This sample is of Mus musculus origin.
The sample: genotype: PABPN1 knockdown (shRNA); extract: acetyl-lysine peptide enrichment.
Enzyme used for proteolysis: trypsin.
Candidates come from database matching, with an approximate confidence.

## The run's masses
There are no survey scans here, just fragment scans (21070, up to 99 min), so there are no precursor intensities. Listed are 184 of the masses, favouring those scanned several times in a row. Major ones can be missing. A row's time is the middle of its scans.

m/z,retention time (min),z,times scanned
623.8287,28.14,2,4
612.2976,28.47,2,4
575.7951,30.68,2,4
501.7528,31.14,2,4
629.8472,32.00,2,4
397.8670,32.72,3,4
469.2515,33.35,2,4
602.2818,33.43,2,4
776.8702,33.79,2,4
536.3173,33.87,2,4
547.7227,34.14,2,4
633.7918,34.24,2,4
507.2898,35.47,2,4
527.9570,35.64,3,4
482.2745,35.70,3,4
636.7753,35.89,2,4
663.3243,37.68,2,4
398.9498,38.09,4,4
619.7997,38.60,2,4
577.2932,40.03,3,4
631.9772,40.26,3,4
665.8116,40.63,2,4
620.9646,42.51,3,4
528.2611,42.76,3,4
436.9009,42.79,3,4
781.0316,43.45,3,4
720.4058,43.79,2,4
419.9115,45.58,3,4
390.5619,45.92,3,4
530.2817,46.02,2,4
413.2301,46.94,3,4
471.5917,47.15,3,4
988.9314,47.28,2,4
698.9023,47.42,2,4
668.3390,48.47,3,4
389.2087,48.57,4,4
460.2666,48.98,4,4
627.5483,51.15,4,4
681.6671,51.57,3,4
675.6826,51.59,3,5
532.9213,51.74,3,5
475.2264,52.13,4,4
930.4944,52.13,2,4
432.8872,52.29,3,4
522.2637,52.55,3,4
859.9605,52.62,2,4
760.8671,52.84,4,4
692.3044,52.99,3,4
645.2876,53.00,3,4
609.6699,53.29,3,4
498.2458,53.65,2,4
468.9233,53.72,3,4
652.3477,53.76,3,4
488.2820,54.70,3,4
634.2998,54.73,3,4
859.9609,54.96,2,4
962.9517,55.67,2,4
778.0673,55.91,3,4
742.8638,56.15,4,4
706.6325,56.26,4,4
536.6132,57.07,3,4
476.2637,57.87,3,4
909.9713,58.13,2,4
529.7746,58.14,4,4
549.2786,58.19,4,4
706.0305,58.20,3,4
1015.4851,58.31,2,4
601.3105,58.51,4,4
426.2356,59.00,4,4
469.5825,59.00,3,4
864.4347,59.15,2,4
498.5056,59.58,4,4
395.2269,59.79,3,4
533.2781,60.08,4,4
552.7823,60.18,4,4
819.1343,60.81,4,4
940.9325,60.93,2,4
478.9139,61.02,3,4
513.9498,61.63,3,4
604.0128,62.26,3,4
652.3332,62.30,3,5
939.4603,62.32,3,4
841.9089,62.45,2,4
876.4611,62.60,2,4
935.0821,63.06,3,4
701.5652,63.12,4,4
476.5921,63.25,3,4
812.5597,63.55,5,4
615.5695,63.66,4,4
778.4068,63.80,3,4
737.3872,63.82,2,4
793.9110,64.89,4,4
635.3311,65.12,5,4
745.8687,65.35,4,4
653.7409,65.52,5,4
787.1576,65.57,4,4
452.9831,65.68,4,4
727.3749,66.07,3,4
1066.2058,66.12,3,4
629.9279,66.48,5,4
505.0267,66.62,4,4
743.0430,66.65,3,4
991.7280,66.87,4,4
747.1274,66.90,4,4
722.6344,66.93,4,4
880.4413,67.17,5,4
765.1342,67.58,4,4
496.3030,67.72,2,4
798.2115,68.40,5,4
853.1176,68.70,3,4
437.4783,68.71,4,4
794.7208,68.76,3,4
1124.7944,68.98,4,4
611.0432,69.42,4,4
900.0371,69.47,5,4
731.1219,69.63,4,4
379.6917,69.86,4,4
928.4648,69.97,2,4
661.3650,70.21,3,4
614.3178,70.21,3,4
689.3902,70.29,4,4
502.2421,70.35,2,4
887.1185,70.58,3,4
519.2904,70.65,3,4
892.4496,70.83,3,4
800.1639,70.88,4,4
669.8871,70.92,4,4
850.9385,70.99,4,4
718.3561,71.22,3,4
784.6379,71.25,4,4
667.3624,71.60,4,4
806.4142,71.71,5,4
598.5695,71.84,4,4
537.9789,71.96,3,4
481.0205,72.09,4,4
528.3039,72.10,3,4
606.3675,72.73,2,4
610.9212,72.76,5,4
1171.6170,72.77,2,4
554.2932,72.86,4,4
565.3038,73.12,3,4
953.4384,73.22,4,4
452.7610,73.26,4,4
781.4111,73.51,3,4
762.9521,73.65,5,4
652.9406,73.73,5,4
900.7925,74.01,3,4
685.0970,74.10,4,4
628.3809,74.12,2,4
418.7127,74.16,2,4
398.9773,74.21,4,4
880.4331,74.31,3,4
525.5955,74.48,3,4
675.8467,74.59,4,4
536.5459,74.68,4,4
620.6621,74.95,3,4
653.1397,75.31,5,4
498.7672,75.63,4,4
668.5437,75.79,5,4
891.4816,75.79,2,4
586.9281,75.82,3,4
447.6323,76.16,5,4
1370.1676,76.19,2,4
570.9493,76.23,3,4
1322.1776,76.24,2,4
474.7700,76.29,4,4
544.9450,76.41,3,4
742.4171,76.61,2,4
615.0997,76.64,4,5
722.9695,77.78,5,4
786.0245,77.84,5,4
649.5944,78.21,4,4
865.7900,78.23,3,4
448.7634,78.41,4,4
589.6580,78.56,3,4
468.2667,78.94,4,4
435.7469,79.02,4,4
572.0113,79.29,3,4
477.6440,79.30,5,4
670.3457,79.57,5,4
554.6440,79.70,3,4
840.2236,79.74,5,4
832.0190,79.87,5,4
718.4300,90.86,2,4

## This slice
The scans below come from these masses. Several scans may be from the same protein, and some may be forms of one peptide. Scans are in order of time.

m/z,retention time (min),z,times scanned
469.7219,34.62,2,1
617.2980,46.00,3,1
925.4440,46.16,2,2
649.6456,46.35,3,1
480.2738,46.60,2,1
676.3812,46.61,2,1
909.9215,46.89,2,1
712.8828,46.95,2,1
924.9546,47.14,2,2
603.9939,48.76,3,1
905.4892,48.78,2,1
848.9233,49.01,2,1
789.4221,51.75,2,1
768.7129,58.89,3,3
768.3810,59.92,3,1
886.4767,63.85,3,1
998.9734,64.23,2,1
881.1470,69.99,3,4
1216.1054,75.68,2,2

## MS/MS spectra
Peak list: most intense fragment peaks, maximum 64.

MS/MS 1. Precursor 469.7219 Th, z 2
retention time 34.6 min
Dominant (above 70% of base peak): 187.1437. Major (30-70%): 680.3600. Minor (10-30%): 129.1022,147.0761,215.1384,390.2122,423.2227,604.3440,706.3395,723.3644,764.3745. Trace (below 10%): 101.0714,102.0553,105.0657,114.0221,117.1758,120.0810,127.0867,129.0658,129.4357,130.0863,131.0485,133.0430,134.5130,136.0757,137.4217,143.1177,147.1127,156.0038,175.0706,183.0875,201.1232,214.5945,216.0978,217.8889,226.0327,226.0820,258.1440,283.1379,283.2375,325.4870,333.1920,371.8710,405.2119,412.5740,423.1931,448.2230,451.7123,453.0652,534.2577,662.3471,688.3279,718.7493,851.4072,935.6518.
Marked peaks: y1 +K = 147.1127 | y2 +W = 333.1920 | y3 +G = 390.2122 | y5 +TI = 604.3440 | y6 +C(cam) = 764.3745 | y7 +S = 851.4072 | b2 +SS = 175.0706 | y1-H2O = 129.1022 | y1-NH3 = 130.0863 | a2 = 147.0761 | C(cam) immonium = 133.0430
Possible identities:
1. SSC(cam)TIGWK	0.99
Protein: Titin (Ttn, A2ASS6)

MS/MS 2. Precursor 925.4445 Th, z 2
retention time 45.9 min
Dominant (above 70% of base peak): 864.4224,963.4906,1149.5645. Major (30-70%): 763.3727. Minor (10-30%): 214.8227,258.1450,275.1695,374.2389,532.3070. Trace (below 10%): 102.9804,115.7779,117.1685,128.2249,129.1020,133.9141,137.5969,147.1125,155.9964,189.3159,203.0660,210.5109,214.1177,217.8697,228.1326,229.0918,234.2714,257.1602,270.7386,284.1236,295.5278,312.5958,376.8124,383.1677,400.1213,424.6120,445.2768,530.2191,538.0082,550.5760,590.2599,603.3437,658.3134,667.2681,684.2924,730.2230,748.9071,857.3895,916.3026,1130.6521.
Marked peaks: y1 +K = 147.1125 | y2 +Q = 275.1695 | y3 +V = 374.2389 | y4 +A = 445.2768 | y5 +S = 532.3070 | y6 +A = 603.3437 | y7 +C(cam) = 763.3727 | y8 +T = 864.4224 | y9 +V = 963.4906 | y10 +W = 1149.5645 | b2 +DS = 203.0660 | b5 +VNN = 530.2191 | y1-H2O = 129.1020 | y2-H2O = 257.1602 | y2-NH3 = 258.1450 | b3-H2O = 284.1236 | VN internal = 214.1177 | VQ internal = 228.1326 | NN internal = 229.0918
Possible identities:
1. DSVNNK(ac)WVTC(cam)ASAVQK isolated at M+1	0.95
Protein: Titin (Ttn, A2ASS6)

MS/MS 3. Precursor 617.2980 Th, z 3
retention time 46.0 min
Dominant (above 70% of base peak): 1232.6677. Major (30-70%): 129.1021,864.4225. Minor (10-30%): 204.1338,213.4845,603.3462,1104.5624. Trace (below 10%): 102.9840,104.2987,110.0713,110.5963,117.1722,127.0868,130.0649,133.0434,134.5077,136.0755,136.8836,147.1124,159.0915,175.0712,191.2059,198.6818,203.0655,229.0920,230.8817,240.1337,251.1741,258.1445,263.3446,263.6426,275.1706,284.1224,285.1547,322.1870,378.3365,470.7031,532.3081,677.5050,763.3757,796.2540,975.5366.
Marked peaks: y1 +K = 147.1124 | y2 +Q = 275.1706 | y5 +SAV = 532.3081 | y6 +A = 603.3462 | y7 +C(cam) = 763.3757 | y8 +T = 864.4225 | b2 +DS = 203.0655 | y1-H2O = 129.1021 | y2-NH3 = 258.1445 | b3-H2O = 284.1224 | a2 = 175.0712 | C(cam) immonium = 133.0434 | W immonium = 159.0915
Possible identities:
1. DSVNNK(ac)WVTC(cam)ASAVQK isolated at M+1	0.55
2. DSVNN(deam)K(ac)WVTC(cam)ASAVQK	0.20
3. DSVN(deam)NK(ac)WVTC(cam)ASAVQK	0.15
Protein: Titin (Ttn, A2ASS6)

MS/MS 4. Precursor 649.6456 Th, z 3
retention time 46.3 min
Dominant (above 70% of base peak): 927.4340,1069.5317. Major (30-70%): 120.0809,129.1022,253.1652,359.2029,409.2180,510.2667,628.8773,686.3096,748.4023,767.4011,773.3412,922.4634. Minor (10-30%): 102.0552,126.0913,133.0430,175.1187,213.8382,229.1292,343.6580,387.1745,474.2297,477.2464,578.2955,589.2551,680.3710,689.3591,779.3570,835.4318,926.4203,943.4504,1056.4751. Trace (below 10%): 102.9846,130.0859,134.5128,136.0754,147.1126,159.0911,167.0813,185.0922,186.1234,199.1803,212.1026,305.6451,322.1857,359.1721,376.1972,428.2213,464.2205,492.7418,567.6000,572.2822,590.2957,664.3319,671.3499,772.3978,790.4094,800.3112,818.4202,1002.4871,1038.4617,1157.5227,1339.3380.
Marked peaks: y1 +R = 175.1187 | y2 +F = 322.1857 | y3 +S = 409.2180 | y4 +T = 510.2667 | y5 +K(ac) = 680.3710 | y6 +S = 767.4011 | y7 +C(cam) = 927.4340 | y7 2+ = 464.2205 | y8 +E = 1056.4751 | y9 +T = 1157.5227 | b5 = 590.2957 | b6 +V = 689.3591 | b7 +T = 790.4094 | y8-H2O = 1038.4617 | b5-H2O = 572.2822 | b6-H2O = 671.3499 | b7-H2O = 772.3978 | b9-H2O = 1002.4871 | E immonium = 102.0552 | F immonium = 120.0809 | K(ac)-NH3 immonium = 126.0913 | C(cam) immonium = 133.0430 | W immonium = 159.0911
Possible identities:
1. KSWSTVTTEC(cam)SK(ac)TSFR	0.99
Protein: Titin (Ttn, A2ASS6)

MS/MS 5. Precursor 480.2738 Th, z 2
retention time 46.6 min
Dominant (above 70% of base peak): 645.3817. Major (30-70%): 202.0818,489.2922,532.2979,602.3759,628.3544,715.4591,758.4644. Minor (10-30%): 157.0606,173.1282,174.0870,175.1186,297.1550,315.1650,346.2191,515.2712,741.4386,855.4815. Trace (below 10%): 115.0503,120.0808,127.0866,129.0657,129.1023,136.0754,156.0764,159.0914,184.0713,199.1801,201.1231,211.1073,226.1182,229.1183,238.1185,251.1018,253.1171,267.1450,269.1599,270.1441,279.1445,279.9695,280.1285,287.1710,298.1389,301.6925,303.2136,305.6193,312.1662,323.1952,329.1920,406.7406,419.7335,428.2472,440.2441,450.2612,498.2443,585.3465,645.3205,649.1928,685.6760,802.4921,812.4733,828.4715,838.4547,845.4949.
Marked peaks: y1 +R = 175.1186 | y2 +K(carb) = 346.2191 | y3 +W = 532.2979 | y4 +L = 645.3817 | y4 2+ = 323.1952 | y5 +L = 758.4644 | y6 +S = 845.4949 | b2 +NS = 202.0818 | b3 +L = 315.1650 | b4 +L = 428.2472 | y2-NH3 = 329.1920 | y3-NH3 = 515.2712 | y4-NH3 = 628.3544 | y5-NH3 = 741.4386 | y6-NH3 = 828.4715 | b2-H2O = 184.0713 | b3-H2O = 297.1550 | b3-NH3 = 298.1389 | a2 = 174.0870 | a3 = 287.1710 | SL-CO internal = 173.1282 | SL internal = 201.1231 | W immonium = 159.0914
Possible identities:
1. NSLLWK(carb)R	0.90
Protein: Titin (Ttn, A2ASS6)

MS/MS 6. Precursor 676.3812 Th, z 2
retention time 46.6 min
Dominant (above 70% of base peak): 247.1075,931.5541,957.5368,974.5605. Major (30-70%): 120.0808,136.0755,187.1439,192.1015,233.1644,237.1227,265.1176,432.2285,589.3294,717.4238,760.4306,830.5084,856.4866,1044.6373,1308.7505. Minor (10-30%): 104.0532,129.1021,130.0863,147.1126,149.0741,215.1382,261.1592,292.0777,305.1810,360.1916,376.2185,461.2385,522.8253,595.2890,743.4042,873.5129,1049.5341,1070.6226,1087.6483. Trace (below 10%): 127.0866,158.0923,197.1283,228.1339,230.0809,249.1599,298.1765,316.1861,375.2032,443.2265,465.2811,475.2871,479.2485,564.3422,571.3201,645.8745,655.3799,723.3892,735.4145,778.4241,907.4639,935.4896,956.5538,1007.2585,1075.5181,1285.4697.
Marked peaks: y1 +K = 147.1126 | y3 +GT = 305.1810 | y4 +A = 376.2185 | y5 +V = 475.2871 | y6 +N = 589.3294 | y7 +K(carb) = 760.4306 | y8 +L = 873.5129 | y9 +T = 974.5605 | y10 +I = 1087.6483 | b2 +YT = 265.1176 | b4 +IT = 479.2485 | y1-H2O = 129.1021 | y1-NH3 = 130.0863 | y6-H2O = 571.3201 | y7-NH3 = 743.4042 | y8-NH3 = 856.4866 | y9-H2O = 956.5538 | y9-NH3 = 957.5368 | y10-NH3 = 1070.6226 | b2-H2O = 247.1075 | b3-H2O = 360.1916 | b4-H2O = 461.2385 | a2 = 237.1227 | TI-CO internal = 187.1439 | TI-H2O internal = 197.1283 | TI internal = 215.1382 | VAG internal = 228.1339 | TIT-H2O internal = 298.1765 | TIT internal = 316.1861 | Y immonium = 136.0755
Possible identities:
1. YTITLK(carb)NVAGTK	0.90
Protein: Titin (Ttn, A2ASS6)

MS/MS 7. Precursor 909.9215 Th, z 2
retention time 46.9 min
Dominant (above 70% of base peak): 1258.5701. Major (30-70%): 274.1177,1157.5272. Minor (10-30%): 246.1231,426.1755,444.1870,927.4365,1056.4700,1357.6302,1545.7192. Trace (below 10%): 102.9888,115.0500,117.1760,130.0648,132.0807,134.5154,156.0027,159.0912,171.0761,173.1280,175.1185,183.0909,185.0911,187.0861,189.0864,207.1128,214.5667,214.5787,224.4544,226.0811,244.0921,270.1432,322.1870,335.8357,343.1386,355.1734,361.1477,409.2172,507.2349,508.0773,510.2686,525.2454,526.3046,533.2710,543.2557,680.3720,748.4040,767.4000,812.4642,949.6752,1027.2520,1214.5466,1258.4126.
Relative to scan 4, the neutral mass is about 128.09 Da lighter. The peaks in common include scan 4's y2, y3, y4, y5, y6, y7, y8 and y9.
Marked peaks: y1 +R = 175.1185 | y2 +F = 322.1870 | y3 +S = 409.2172 | y4 +T = 510.2686 | y5 +K(ac) = 680.3720 | y6 +S = 767.4000 | y7 +C(cam) = 927.4365 | y8 +E = 1056.4700 | y9 +T = 1157.5272 | y10 +T = 1258.5701 | y11 +V = 1357.6302 | y13 +ST = 1545.7192 | b2 +SW = 274.1177 | b3 +S = 361.1477 | b3-H2O = 343.1386 | b4-H2O = 444.1870 | b5-H2O = 543.2557 | a2 = 246.1231 | ST-H2O internal = 171.0761 | ST internal = 189.0864 | W immonium = 159.0912
Possible identities:
1. SWSTVTTEC(cam)SK(ac)TSFR	0.99
Protein: Titin (Ttn, A2ASS6)

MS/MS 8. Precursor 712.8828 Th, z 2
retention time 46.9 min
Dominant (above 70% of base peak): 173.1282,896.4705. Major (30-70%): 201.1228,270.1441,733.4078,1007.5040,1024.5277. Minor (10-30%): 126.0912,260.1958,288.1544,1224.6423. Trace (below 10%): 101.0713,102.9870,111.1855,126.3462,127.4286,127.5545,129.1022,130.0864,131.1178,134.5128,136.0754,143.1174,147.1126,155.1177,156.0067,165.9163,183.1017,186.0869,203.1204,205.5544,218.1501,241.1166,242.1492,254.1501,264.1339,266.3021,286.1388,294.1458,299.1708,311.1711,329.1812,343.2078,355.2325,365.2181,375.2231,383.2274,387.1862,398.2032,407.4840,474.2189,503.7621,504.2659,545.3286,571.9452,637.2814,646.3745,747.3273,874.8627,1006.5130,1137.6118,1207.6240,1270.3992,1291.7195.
Marked peaks: y1 +K = 147.1126 | y2 +L = 260.1958 | y3 +D = 375.2231 | y4 +K(ac) = 545.3286 | y5 +T = 646.3745 | y6 +S = 733.4078 | y7 +Y = 896.4705 | y8 +Q = 1024.5277 | y9 +L = 1137.6118 | y10 +S = 1224.6423 | b2 +SL = 201.1228 | b3 +S = 288.1544 | y1-H2O = 129.1022 | y1-NH3 = 130.0864 | y8-H2O = 1006.5130 | y8-NH3 = 1007.5040 | y8-H2O 2+ = 503.7621 | y10-NH3 = 1207.6240 | b3-H2O = 270.1441 | b4-H2O = 383.2274 | a2 = 173.1282 | LQ internal = 242.1492 | K(ac)D internal = 286.1388 | SLQ-H2O internal = 311.1711 | SLQ internal = 329.1812 | TK(ac)D internal = 387.1862 | STK(ac)D internal = 474.2189 | Q immonium = 101.0713 | K(ac)-NH3 immonium = 126.0912 | Y immonium = 136.0754 | K(ac) immonium = 143.1174
Possible identities:
1. SLSLQYSTK(ac)DLK	0.99
Protein: Titin (Ttn, A2ASS6)

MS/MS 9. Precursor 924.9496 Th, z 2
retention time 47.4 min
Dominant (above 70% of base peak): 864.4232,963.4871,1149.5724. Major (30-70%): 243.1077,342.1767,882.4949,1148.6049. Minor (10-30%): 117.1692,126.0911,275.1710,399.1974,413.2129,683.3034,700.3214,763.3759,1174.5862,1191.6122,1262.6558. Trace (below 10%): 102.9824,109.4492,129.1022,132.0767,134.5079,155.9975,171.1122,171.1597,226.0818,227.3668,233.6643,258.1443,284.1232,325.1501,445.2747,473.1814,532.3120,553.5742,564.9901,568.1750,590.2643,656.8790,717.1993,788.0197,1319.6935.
Marked peaks: y2 +QK = 275.1710 | y4 +AV = 445.2747 | y5 +S = 532.3120 | y7 +C(cam)A = 763.3759 | y8 +T = 864.4232 | y9 +V = 963.4871 | y10 +W = 1149.5724 | y11 +K(ac) = 1319.6935 | b6 = 700.3214 | y1-H2O = 129.1022 | y2-NH3 = 258.1443 | b3-H2O = 284.1232 | b6-NH3 = 683.3034 | AV internal = 171.1122 | NNK(ac) internal = 399.1974 | K(ac)-NH3 immonium = 126.0911
Possible identities:
1. DSVNNK(ac)WVTC(cam)ASAVQK	0.99
Protein: Titin (Ttn, A2ASS6)

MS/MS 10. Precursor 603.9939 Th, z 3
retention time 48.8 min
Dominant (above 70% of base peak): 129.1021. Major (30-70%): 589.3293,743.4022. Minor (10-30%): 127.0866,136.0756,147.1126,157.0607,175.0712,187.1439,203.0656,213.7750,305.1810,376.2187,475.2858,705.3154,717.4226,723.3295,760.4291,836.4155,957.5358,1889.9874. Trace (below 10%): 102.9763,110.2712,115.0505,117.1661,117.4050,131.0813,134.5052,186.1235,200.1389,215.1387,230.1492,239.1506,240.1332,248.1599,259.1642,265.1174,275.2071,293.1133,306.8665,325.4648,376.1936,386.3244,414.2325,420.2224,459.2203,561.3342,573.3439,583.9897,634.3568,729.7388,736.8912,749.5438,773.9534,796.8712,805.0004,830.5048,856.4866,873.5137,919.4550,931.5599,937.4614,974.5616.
Compared with scan 6, this peptide measures about 458.21 Da heavier. Recurring here: scan 6's y1, y3, y4, y5, y6, y7, y8 and y9. Shifted by that mass: scan 6's b2 to 723.3295 (b7 here), b4 to 937.4614 (b9 here).
Marked peaks: y1 +K = 147.1126 | y2 +T = 248.1599 | y3 +G = 305.1810 | y4 +A = 376.2187 | y5 +V = 475.2858 | y6 +N = 589.3293 | y7 +K(carb) = 760.4291 | y8 +L = 873.5137 | y9 +T = 974.5616 | b2 +SD = 203.0656 | b5 +AGK = 459.2203 | b7 +YT = 723.3295 | b8 +I = 836.4155 | b9 +T = 937.4614 | y1-H2O = 129.1021 | y2-H2O = 230.1492 | y7-NH3 = 743.4022 | y8-NH3 = 856.4866 | y9-NH3 = 957.5358 | b7-H2O = 705.3154 | b9-H2O = 919.4550 | a2 = 175.0712 | GK internal = 186.1235 | TI-CO internal = 187.1439 | TI internal = 215.1387 | YT internal = 265.1174 | AGKY internal = 420.2224 | Y immonium = 136.0756
Possible identities:
1. SDAGKYTITLK(carb)NVAGTK	0.90
Protein: Titin (Ttn, A2ASS6)

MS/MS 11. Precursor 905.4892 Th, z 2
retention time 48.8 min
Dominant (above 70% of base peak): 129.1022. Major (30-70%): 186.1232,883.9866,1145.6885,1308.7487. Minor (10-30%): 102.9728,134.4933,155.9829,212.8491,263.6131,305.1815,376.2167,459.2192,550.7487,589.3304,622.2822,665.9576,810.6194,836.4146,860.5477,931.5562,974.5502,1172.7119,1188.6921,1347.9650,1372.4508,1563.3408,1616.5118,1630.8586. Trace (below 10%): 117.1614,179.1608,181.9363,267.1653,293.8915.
Marked peaks: y3 +GTK = 305.1815 | y4 +A = 376.2167 | y6 +NV = 589.3304 | y9 +TLK = 931.5562 | y11 +TI = 1145.6885 | y12 +Y = 1308.7487 | y1-H2O = 129.1022
Possible identities:
1. SDAGK(ac)YTITLKNVAGTK isolated at M+1	0.90
Protein: Titin (Ttn, A2ASS6)

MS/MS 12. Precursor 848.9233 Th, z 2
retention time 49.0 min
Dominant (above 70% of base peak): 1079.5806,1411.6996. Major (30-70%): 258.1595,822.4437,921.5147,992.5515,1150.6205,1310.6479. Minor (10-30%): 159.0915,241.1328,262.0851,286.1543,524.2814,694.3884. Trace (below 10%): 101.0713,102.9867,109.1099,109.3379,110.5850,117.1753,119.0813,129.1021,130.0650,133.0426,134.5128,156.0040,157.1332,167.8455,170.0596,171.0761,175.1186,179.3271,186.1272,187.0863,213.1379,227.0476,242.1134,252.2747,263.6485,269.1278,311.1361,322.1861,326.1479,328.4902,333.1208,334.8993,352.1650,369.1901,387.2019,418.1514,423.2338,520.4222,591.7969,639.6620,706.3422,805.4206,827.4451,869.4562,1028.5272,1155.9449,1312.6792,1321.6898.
Marked peaks: y1 +R = 175.1186 | y2 +F = 322.1861 | y3 +T = 423.2338 | y4 +T = 524.2814 | y5 +K(ac) = 694.3884 | y6 +Q = 822.4437 | y7 +V = 921.5147 | y8 +A = 992.5515 | y9 +S = 1079.5806 | y10 +A = 1150.6205 | y11 +C(cam) = 1310.6479 | y12 +T = 1411.6996 | b2 +WV = 286.1543 | b3 +T = 387.2019 | y6-NH3 = 805.4206 | b3-H2O = 369.1901 | a2 = 258.1595 | TC(cam) internal = 262.0851 | TC(cam)A internal = 333.1208 | Q immonium = 101.0713 | C(cam) immonium = 133.0426 | W immonium = 159.0915
Possible identities:
1. WVTC(cam)ASAVQK(ac)TTFR	0.99
Protein: Titin (Ttn, A2ASS6)

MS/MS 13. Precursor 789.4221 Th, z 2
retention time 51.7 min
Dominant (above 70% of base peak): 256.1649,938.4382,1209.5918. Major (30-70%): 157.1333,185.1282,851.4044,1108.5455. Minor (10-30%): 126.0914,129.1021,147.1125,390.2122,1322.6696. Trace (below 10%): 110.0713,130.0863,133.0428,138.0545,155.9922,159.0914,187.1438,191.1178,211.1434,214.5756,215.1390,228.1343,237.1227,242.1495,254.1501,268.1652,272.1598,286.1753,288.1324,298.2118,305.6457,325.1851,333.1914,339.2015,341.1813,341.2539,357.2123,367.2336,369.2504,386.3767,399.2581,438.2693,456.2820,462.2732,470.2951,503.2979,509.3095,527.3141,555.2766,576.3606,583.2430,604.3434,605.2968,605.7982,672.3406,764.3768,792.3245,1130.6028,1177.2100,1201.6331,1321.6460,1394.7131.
Relative to scan 1, this peptide measures about 639.40 Da heavier. The peaks in common include scan 1's y1, y2, y3, y5, y6 and y7.
Marked peaks: y1 +K = 147.1125 | y2 +W = 333.1914 | y3 +G = 390.2122 | y4 +I = 503.2979 | y5 +T = 604.3434 | y6 +C(cam) = 764.3768 | y7 +S = 851.4044 | y8 +S = 938.4382 | y9 +K(ac) = 1108.5455 | y10 +T = 1209.5918 | y10 2+ = 605.2968 | y11 +I = 1322.6696 | b2 +AL = 185.1282 | b3 +A = 256.1649 | b4 +I = 369.2504 | b5 +T = 470.2951 | y1-H2O = 129.1021 | y1-NH3 = 130.0863 | a2 = 157.1333 | a4 = 341.2539 | IT-CO internal = 187.1438 | IT internal = 215.1390 | TK(ac)-H2O internal = 254.1501 | AIT-H2O internal = 268.1652 | TK(ac) internal = 272.1598 | AIT internal = 286.1753 | LAI internal = 298.2118 | LAIT internal = 399.2581 | AITK(ac) internal = 456.2820 | K(ac)-NH3 immonium = 126.0914 | C(cam) immonium = 133.0428 | W immonium = 159.0914
Possible identities:
1. ALAITK(ac)SSC(cam)TIGWK	0.99
Protein: Titin (Ttn, A2ASS6)

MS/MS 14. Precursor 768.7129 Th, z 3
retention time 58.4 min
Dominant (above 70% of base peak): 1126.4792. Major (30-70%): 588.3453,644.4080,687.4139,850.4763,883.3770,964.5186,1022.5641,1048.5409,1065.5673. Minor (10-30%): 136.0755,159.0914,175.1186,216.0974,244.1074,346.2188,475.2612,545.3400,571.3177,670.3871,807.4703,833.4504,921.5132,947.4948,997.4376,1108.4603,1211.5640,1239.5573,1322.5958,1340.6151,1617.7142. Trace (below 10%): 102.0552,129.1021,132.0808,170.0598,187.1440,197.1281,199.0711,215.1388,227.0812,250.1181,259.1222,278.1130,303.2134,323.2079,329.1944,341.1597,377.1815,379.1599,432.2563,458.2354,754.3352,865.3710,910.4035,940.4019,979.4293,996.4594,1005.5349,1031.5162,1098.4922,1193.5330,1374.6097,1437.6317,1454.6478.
Marked peaks: y1 +R = 175.1186 | y2 +K(carb) = 346.2188 | y3 +E = 475.2612 | y4 +L = 588.3453 | y5 +V = 687.4139 | y6 +Y = 850.4763 | y7 +N = 964.5186 | y8 +T = 1065.5673 | b2 +WG = 244.1074 | b3 +P = 341.1597 | b9 = 910.4035 | b10 +S = 997.4376 | b11 +E = 1126.4792 | b12 +I = 1239.5573 | b13 +T = 1340.6151 | b14 +N = 1454.6478 | b15 +Y = 1617.7142 | y2-NH3 = 329.1944 | y3-NH3 = 458.2354 | y4-NH3 = 571.3177 | y5-NH3 = 670.3871 | y6-NH3 = 833.4504 | y7-NH3 = 947.4948 | y8-NH3 = 1048.5409 | b10-H2O = 979.4293 | b11-H2O = 1108.4603 | b13-H2O = 1322.5958 | b14-NH3 = 1437.6317 | a12 = 1211.5640 | IT-CO internal = 187.1440 | IT-H2O internal = 197.1281 | IT internal = 215.1388 | TN internal = 216.0974 | NY-CO internal = 250.1181 | NY internal = 278.1130 | PPK internal = 323.2079 | NYV internal = 377.1815 | TNY internal = 379.1599 | E immonium = 102.0552 | Y immonium = 136.0755 | W immonium = 159.0914
Possible identities:
1. WGPPKDDGGSEITNYVLEK(carb)R	0.90
Protein: Titin (Ttn, A2ASS6)

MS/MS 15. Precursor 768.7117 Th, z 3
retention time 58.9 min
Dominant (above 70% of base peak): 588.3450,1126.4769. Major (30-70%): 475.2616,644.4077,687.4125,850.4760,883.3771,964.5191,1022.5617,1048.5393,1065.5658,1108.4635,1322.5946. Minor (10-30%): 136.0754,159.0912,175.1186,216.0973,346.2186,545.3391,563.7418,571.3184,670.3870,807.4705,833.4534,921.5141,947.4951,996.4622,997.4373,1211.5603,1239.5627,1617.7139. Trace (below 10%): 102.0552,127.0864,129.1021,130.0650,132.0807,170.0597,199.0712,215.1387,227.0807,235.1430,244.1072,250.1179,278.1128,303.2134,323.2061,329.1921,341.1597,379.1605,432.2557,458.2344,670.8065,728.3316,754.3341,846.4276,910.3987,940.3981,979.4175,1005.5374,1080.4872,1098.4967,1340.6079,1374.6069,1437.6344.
Same precursor as scan 14 and at about the same time. Shared peaks include scan 14's y1, y2, y3, y4, y5, y6, y7 and y8.
Marked peaks: y1 +R = 175.1186 | y2 +K(carb) = 346.2186 | y3 +E = 475.2616 | y4 +L = 588.3450 | y5 +V = 687.4125 | y6 +Y = 850.4760 | y7 +N = 964.5191 | y8 +T = 1065.5658 | b2 +WG = 244.1072 | b3 +P = 341.1597 | b9 = 910.3987 | b10 +S = 997.4373 | b11 +E = 1126.4769 | b11 2+ = 563.7418 | b12 +I = 1239.5627 | b13 +T = 1340.6079 | b13 2+ = 670.8065 | b15 +NY = 1617.7139 | y2-NH3 = 329.1921 | y3-NH3 = 458.2344 | y4-NH3 = 571.3184 | y5-NH3 = 670.3870 | y6-NH3 = 833.4534 | y7-NH3 = 947.4951 | y8-NH3 = 1048.5393 | b10-H2O = 979.4175 | b11-H2O = 1108.4635 | b13-H2O = 1322.5946 | b14-NH3 = 1437.6344 | a12 = 1211.5603 | IT internal = 215.1387 | TN internal = 216.0973 | NY-CO internal = 250.1179 | NY internal = 278.1128 | PPK internal = 323.2061 | TNY internal = 379.1605 | E immonium = 102.0552 | Y immonium = 136.0754 | W immonium = 159.0912
Possible identities:
1. WGPPKDDGGSEITNYVLEK(carb)R	0.90
Protein: Titin (Ttn, A2ASS6)

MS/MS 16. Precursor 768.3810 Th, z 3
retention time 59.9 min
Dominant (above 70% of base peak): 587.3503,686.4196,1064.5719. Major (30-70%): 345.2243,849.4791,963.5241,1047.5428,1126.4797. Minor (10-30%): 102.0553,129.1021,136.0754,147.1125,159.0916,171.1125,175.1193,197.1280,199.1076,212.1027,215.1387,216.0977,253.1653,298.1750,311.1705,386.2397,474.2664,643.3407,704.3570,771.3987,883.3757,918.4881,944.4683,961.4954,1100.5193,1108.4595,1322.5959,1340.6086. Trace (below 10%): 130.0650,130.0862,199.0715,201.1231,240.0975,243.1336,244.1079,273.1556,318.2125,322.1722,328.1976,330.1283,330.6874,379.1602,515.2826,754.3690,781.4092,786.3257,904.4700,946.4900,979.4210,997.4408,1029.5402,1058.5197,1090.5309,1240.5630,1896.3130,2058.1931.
Relative to scan 15, the neutral mass is about 0.99 Da lighter. The peaks in common include that scan's b2, b10, b11, b13 and y1. Shifted by that mass: that scan's y2 to 345.2243, y3 to 474.2664, y4 to 587.3503, y5 to 686.4196, y6 to 849.4791.
Marked peaks: y1 +R = 175.1193 | y2 +K(ac) = 345.2243 | y3 +E = 474.2664 | y4 +L = 587.3503 | y5 +V = 686.4196 | y6 +Y = 849.4791 | y7 +N = 963.5241 | y8 +T = 1064.5719 | b2 +WG = 244.1079 | b10 = 997.4408 | b11 +E = 1126.4797 | b13 +IT = 1340.6086 | y2-NH3 = 328.1976 | y7-NH3 = 946.4900 | y8-NH3 = 1047.5428 | b10-H2O = 979.4210 | b11-H2O = 1108.4595 | b13-H2O = 1322.5959 | IT-H2O internal = 197.1280 | IT internal = 215.1387 | TN internal = 216.0977 | EI internal = 243.1336 | TNY internal = 379.1602 | E immonium = 102.0553 | Y immonium = 136.0754 | W immonium = 159.0916
Possible identities:
1. WGPPKDDGGSEITNYVLEK(ac)R	0.99
Protein: Titin (Ttn, A2ASS6)

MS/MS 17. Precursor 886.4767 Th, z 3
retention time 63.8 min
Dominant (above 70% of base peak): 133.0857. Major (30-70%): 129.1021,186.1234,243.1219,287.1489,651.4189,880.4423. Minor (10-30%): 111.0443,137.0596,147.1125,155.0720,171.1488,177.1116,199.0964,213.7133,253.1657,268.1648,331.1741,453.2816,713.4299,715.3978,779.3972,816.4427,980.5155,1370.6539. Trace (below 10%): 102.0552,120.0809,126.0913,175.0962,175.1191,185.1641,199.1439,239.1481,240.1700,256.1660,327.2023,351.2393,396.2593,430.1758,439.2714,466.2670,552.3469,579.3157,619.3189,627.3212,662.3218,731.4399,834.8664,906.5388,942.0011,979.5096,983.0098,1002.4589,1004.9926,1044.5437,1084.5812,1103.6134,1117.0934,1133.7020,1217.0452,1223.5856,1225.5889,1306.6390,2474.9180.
Marked peaks: y1 +K = 147.1125 | y5 = 579.3157 | y7 +AE = 779.3972 | y8 +T = 880.4423 | y9 +V = 979.5096 | y11 +DE = 1223.5856 | y12 +F = 1370.6539 | b2 +VV = 199.1439 | b3 +G = 256.1660 | b7 = 651.4189 | b10 +PTG = 906.5388 | y1-H2O = 129.1021 | y7-CH4SO = 715.3978 | y8-CH4SO = 816.4427 | b8-NH3 = 731.4399 | a2 = 171.1488 | PGI internal = 268.1648 | KPGI internal = 396.2593 | PGIPT internal = 466.2670 | E immonium = 102.0552 | F immonium = 120.0809 | K(ac)-NH3 immonium = 126.0913 | y9 iso1 = 980.5155
Possible identities:
1. VVGKPGIPTGPIK(ac)FDEVTAEAM(ox)TLK isolated at M+1	0.90
Protein: Titin (Ttn, A2ASS6)

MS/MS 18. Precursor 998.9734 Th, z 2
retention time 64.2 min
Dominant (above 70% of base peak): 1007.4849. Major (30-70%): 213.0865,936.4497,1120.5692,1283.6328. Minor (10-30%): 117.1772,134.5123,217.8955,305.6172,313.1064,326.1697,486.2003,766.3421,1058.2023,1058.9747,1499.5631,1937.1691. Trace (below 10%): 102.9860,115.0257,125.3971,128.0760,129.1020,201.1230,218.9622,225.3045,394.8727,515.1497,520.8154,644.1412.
Marked peaks: y6 = 766.3421 | y7 +K(ac) = 936.4497 | y8 +A = 1007.4849 | y9 +L = 1120.5692 | y10 +Y = 1283.6328 | b3 +DLP = 326.1697 | a2 = 201.1230 | PD internal = 213.0865 | PDLC(cam) internal = 486.2003
Possible identities:
1. DLPDLC(cam)YLAK(ac)ENSNFR	0.85
Protein: Titin (Ttn, A2ASS6)

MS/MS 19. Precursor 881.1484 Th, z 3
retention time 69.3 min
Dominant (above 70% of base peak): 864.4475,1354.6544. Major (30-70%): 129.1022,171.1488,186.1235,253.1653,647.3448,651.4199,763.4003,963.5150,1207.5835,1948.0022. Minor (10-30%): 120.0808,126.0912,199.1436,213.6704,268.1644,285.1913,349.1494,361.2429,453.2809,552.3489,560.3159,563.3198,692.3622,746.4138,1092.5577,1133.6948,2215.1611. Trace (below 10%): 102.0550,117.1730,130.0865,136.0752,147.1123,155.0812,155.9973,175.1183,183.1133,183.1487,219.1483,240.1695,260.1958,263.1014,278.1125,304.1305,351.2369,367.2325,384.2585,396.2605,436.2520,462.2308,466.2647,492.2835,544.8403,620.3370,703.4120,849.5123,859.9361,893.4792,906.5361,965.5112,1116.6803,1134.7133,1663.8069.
Marked peaks: y1 +K = 147.1123 | y2 +L = 260.1958 | y3 +T = 361.2429 | y4 +M = 492.2835 | y5 +A = 563.3198 | y6 +E = 692.3622 | y7 +A = 763.4003 | y8 +T = 864.4475 | y9 +V = 963.5150 | y10 +E = 1092.5577 | y11 +D = 1207.5835 | y12 +F = 1354.6544 | b2 +VV = 199.1436 | b4 +GK = 384.2585 | b7 +PGI = 651.4199 | b9 +PT = 849.5123 | b10 +G = 906.5361 | b12 +PI = 1116.6803 | y1-H2O = 129.1022 | y1-NH3 = 130.0865 | b4-NH3 = 367.2325 | a2 = 171.1488 | PG internal = 155.0812 | GK internal = 186.1235 | FD internal = 263.1014 | PGI internal = 268.1644 | VGK internal = 285.1913 | AMT internal = 304.1305 | KPGI internal = 396.2605 | PGIPT internal = 466.2647 | E immonium = 102.0550 | F immonium = 120.0808 | K(ac)-NH3 immonium = 126.0912
Possible identities:
1. VVGKPGIPTGPIK(ac)FDEVTAEAMTLK isolated at M+1	0.99
Protein: Titin (Ttn, A2ASS6)

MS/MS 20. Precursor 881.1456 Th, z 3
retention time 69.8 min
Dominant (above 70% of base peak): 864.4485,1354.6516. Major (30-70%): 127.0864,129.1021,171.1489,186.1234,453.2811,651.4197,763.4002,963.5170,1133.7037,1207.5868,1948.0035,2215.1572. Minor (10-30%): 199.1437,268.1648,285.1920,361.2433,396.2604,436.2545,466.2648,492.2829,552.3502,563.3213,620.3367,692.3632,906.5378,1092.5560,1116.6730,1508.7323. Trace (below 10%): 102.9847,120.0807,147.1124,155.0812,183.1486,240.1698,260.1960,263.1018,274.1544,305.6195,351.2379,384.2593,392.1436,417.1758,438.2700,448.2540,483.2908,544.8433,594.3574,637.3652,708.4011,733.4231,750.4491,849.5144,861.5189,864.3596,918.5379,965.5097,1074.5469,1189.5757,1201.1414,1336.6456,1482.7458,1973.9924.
Marked peaks: y1 +K = 147.1124 | y2 +L = 260.1960 | y3 +T = 361.2433 | y4 +M = 492.2829 | y5 +A = 563.3213 | y6 +E = 692.3632 | y7 +A = 763.4002 | y8 +T = 864.4485 | y9 +V = 963.5170 | y10 +E = 1092.5560 | y11 +D = 1207.5868 | y12 +F = 1354.6516 | b2 +VV = 199.1437 | b4 +GK = 384.2593 | b7 +PGI = 651.4197 | b9 +PT = 849.5144 | b10 +G = 906.5378 | b12 +PI = 1116.6730 | y1-H2O = 129.1021 | y10-H2O = 1074.5469 | y11-H2O = 1189.5757 | y12-H2O = 1336.6456 | a2 = 171.1489 | PG-CO internal = 127.0864 | PG internal = 155.0812 | GK internal = 186.1234 | FD internal = 263.1018 | PGI internal = 268.1648 | VGK internal = 285.1920 | FDE internal = 392.1436 | KPGI internal = 396.2604 | GPIK(ac) internal = 438.2700 | PGIPT internal = 466.2648 | F immonium = 120.0807
Possible identities:
1. VVGKPGIPTGPIK(ac)FDEVTAEAMTLK isolated at M+1	0.99
Protein: Titin (Ttn, A2ASS6)

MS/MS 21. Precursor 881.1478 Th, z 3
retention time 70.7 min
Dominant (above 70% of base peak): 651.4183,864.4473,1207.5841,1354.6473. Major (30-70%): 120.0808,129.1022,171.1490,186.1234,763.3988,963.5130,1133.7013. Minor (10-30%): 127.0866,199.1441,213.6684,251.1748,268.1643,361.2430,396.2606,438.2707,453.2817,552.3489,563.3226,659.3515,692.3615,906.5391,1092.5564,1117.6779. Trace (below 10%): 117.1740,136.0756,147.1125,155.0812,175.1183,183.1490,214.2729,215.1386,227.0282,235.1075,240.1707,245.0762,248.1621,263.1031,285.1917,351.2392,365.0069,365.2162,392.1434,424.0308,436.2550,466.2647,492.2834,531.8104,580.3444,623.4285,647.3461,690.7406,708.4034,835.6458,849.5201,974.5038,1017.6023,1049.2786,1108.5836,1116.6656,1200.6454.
Marked peaks: y1 +K = 147.1125 | y3 +TL = 361.2430 | y4 +M = 492.2834 | y5 +A = 563.3226 | y6 +E = 692.3615 | y7 +A = 763.3988 | y8 +T = 864.4473 | y9 +V = 963.5130 | y10 +E = 1092.5564 | y11 +D = 1207.5841 | y12 +F = 1354.6473 | b2 +VV = 199.1441 | b7 = 651.4183 | b9 +PT = 849.5201 | b10 +G = 906.5391 | b12 +PI = 1116.6656 | y1-H2O = 129.1022 | a2 = 171.1490 | PG-CO internal = 127.0866 | PG internal = 155.0812 | GK internal = 186.1234 | TL internal = 215.1386 | FD-CO internal = 235.1075 | DE internal = 245.0762 | FD internal = 263.1031 | PGI internal = 268.1643 | VGK internal = 285.1917 | PGIP internal = 365.2162 | FDE internal = 392.1434 | KPGI internal = 396.2606 | GPIK(ac) internal = 438.2707 | PGIPT internal = 466.2647 | F immonium = 120.0808 | b12 iso1 = 1117.6779
Possible identities:
1. VVGKPGIPTGPIK(ac)FDEVTAEAMTLK isolated at M+1	0.99
Protein: Titin (Ttn, A2ASS6)

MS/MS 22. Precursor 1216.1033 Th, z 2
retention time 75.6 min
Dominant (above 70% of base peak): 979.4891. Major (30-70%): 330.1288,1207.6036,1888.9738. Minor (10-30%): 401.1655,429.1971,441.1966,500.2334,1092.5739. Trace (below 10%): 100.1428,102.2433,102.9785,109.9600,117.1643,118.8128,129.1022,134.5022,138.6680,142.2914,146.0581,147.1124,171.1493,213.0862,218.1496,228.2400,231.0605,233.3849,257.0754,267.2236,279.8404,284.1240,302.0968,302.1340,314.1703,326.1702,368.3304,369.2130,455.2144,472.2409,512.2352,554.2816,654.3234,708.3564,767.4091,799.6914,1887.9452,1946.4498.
Marked peaks: y1 +K = 147.1124 | y2 +A = 218.1496 | y5 +C(cam)YL = 654.3234 | y6 +L = 767.4091 | y8 +PD = 979.4891 | y9 +L = 1092.5739 | y10 +D = 1207.6036 | b2 +DD = 231.0605 | b3 +V = 330.1288 | b4 +V = 429.1971 | b5 +A = 500.2334 | y1-H2O = 129.1022 | a3 = 302.1340 | a5 = 472.2409 | PD internal = 213.0862 | APD internal = 284.1240 | DVV internal = 314.1703 | PDL internal = 326.1702 | PDLD internal = 441.1966 | PDLDL internal = 554.2816
Possible identities:
1. DDVVAPDLDLK(ac)DLPDLC(cam)YLAK isolated at M+1	0.99
Protein: Titin (Ttn, A2ASS6)

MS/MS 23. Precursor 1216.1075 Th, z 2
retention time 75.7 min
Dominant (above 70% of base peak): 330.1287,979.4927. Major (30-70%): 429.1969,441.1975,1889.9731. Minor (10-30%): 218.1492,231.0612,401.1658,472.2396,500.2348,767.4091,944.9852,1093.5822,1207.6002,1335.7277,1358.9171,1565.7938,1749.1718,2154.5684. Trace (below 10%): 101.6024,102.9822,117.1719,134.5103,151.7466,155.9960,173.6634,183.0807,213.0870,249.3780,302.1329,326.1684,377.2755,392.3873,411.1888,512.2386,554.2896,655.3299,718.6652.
Marked peaks: y2 +AK = 218.1492 | y6 = 767.4091 | y8 +PD = 979.4927 | y10 +DL = 1207.6002 | b2 +DD = 231.0612 | b3 +V = 330.1287 | b4 +V = 429.1969 | b5 +A = 500.2348 | b4-H2O = 411.1888 | a3 = 302.1329 | a5 = 472.2396 | PD internal = 213.0870 | PDL internal = 326.1684 | PDLD internal = 441.1975
Possible identities:
1. DDVVAPDLDLK(ac)DLPDLC(cam)YLAK isolated at M+1	0.90
Protein: Titin (Ttn, A2ASS6)

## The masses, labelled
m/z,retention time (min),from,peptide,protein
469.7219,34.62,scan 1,SSC(cam)TIGWK,Ttn
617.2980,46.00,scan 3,DSVNNK(ac)WVTC(cam)ASAVQK isolated at M+1 (uncertain),Ttn
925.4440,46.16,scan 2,DSVNNK(ac)WVTC(cam)ASAVQK isolated at M+1,Ttn
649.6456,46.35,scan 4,KSWSTVTTEC(cam)SK(ac)TSFR,Ttn
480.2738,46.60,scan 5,NSLLWK(carb)R,Ttn
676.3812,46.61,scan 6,YTITLK(carb)NVAGTK,Ttn
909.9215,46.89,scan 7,SWSTVTTEC(cam)SK(ac)TSFR,Ttn
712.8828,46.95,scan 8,SLSLQYSTK(ac)DLK,Ttn
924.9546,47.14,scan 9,DSVNNK(ac)WVTC(cam)ASAVQK,Ttn
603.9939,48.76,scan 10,SDAGKYTITLK(carb)NVAGTK,Ttn
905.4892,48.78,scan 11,SDAGK(ac)YTITLKNVAGTK isolated at M+1,Ttn
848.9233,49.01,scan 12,WVTC(cam)ASAVQK(ac)TTFR,Ttn
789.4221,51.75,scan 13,ALAITK(ac)SSC(cam)TIGWK,Ttn
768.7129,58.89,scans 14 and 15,WGPPKDDGGSEITNYVLEK(carb)R,Ttn
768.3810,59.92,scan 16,WGPPKDDGGSEITNYVLEK(ac)R,Ttn
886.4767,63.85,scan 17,VVGKPGIPTGPIK(ac)FDEVTAEAM(ox)TLK isolated at M+1,Ttn
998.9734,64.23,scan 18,DLPDLC(cam)YLAK(ac)ENSNFR,Ttn
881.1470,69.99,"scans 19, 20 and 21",VVGKPGIPTGPIK(ac)FDEVTAEAMTLK isolated at M+1,Ttn
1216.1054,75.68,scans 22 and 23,DDVVAPDLDLK(ac)DLPDLC(cam)YLAK isolated at M+1,Ttn

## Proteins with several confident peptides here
- Scans 1, 2, 3, 4, 5, 6, 7, 8, 9, 10, 11, 12, 13, 14, 15, 16, 17, 18, 19, 20, 21, 22 and 23: 14 peptides of Titin (Ttn, A2ASS6). These scans cover residues 21620-21635, 21681-21694, 21724-21735, 21764-21790, 21837-21853, 21861-21925 and 22007-22013 of its 35213 residues.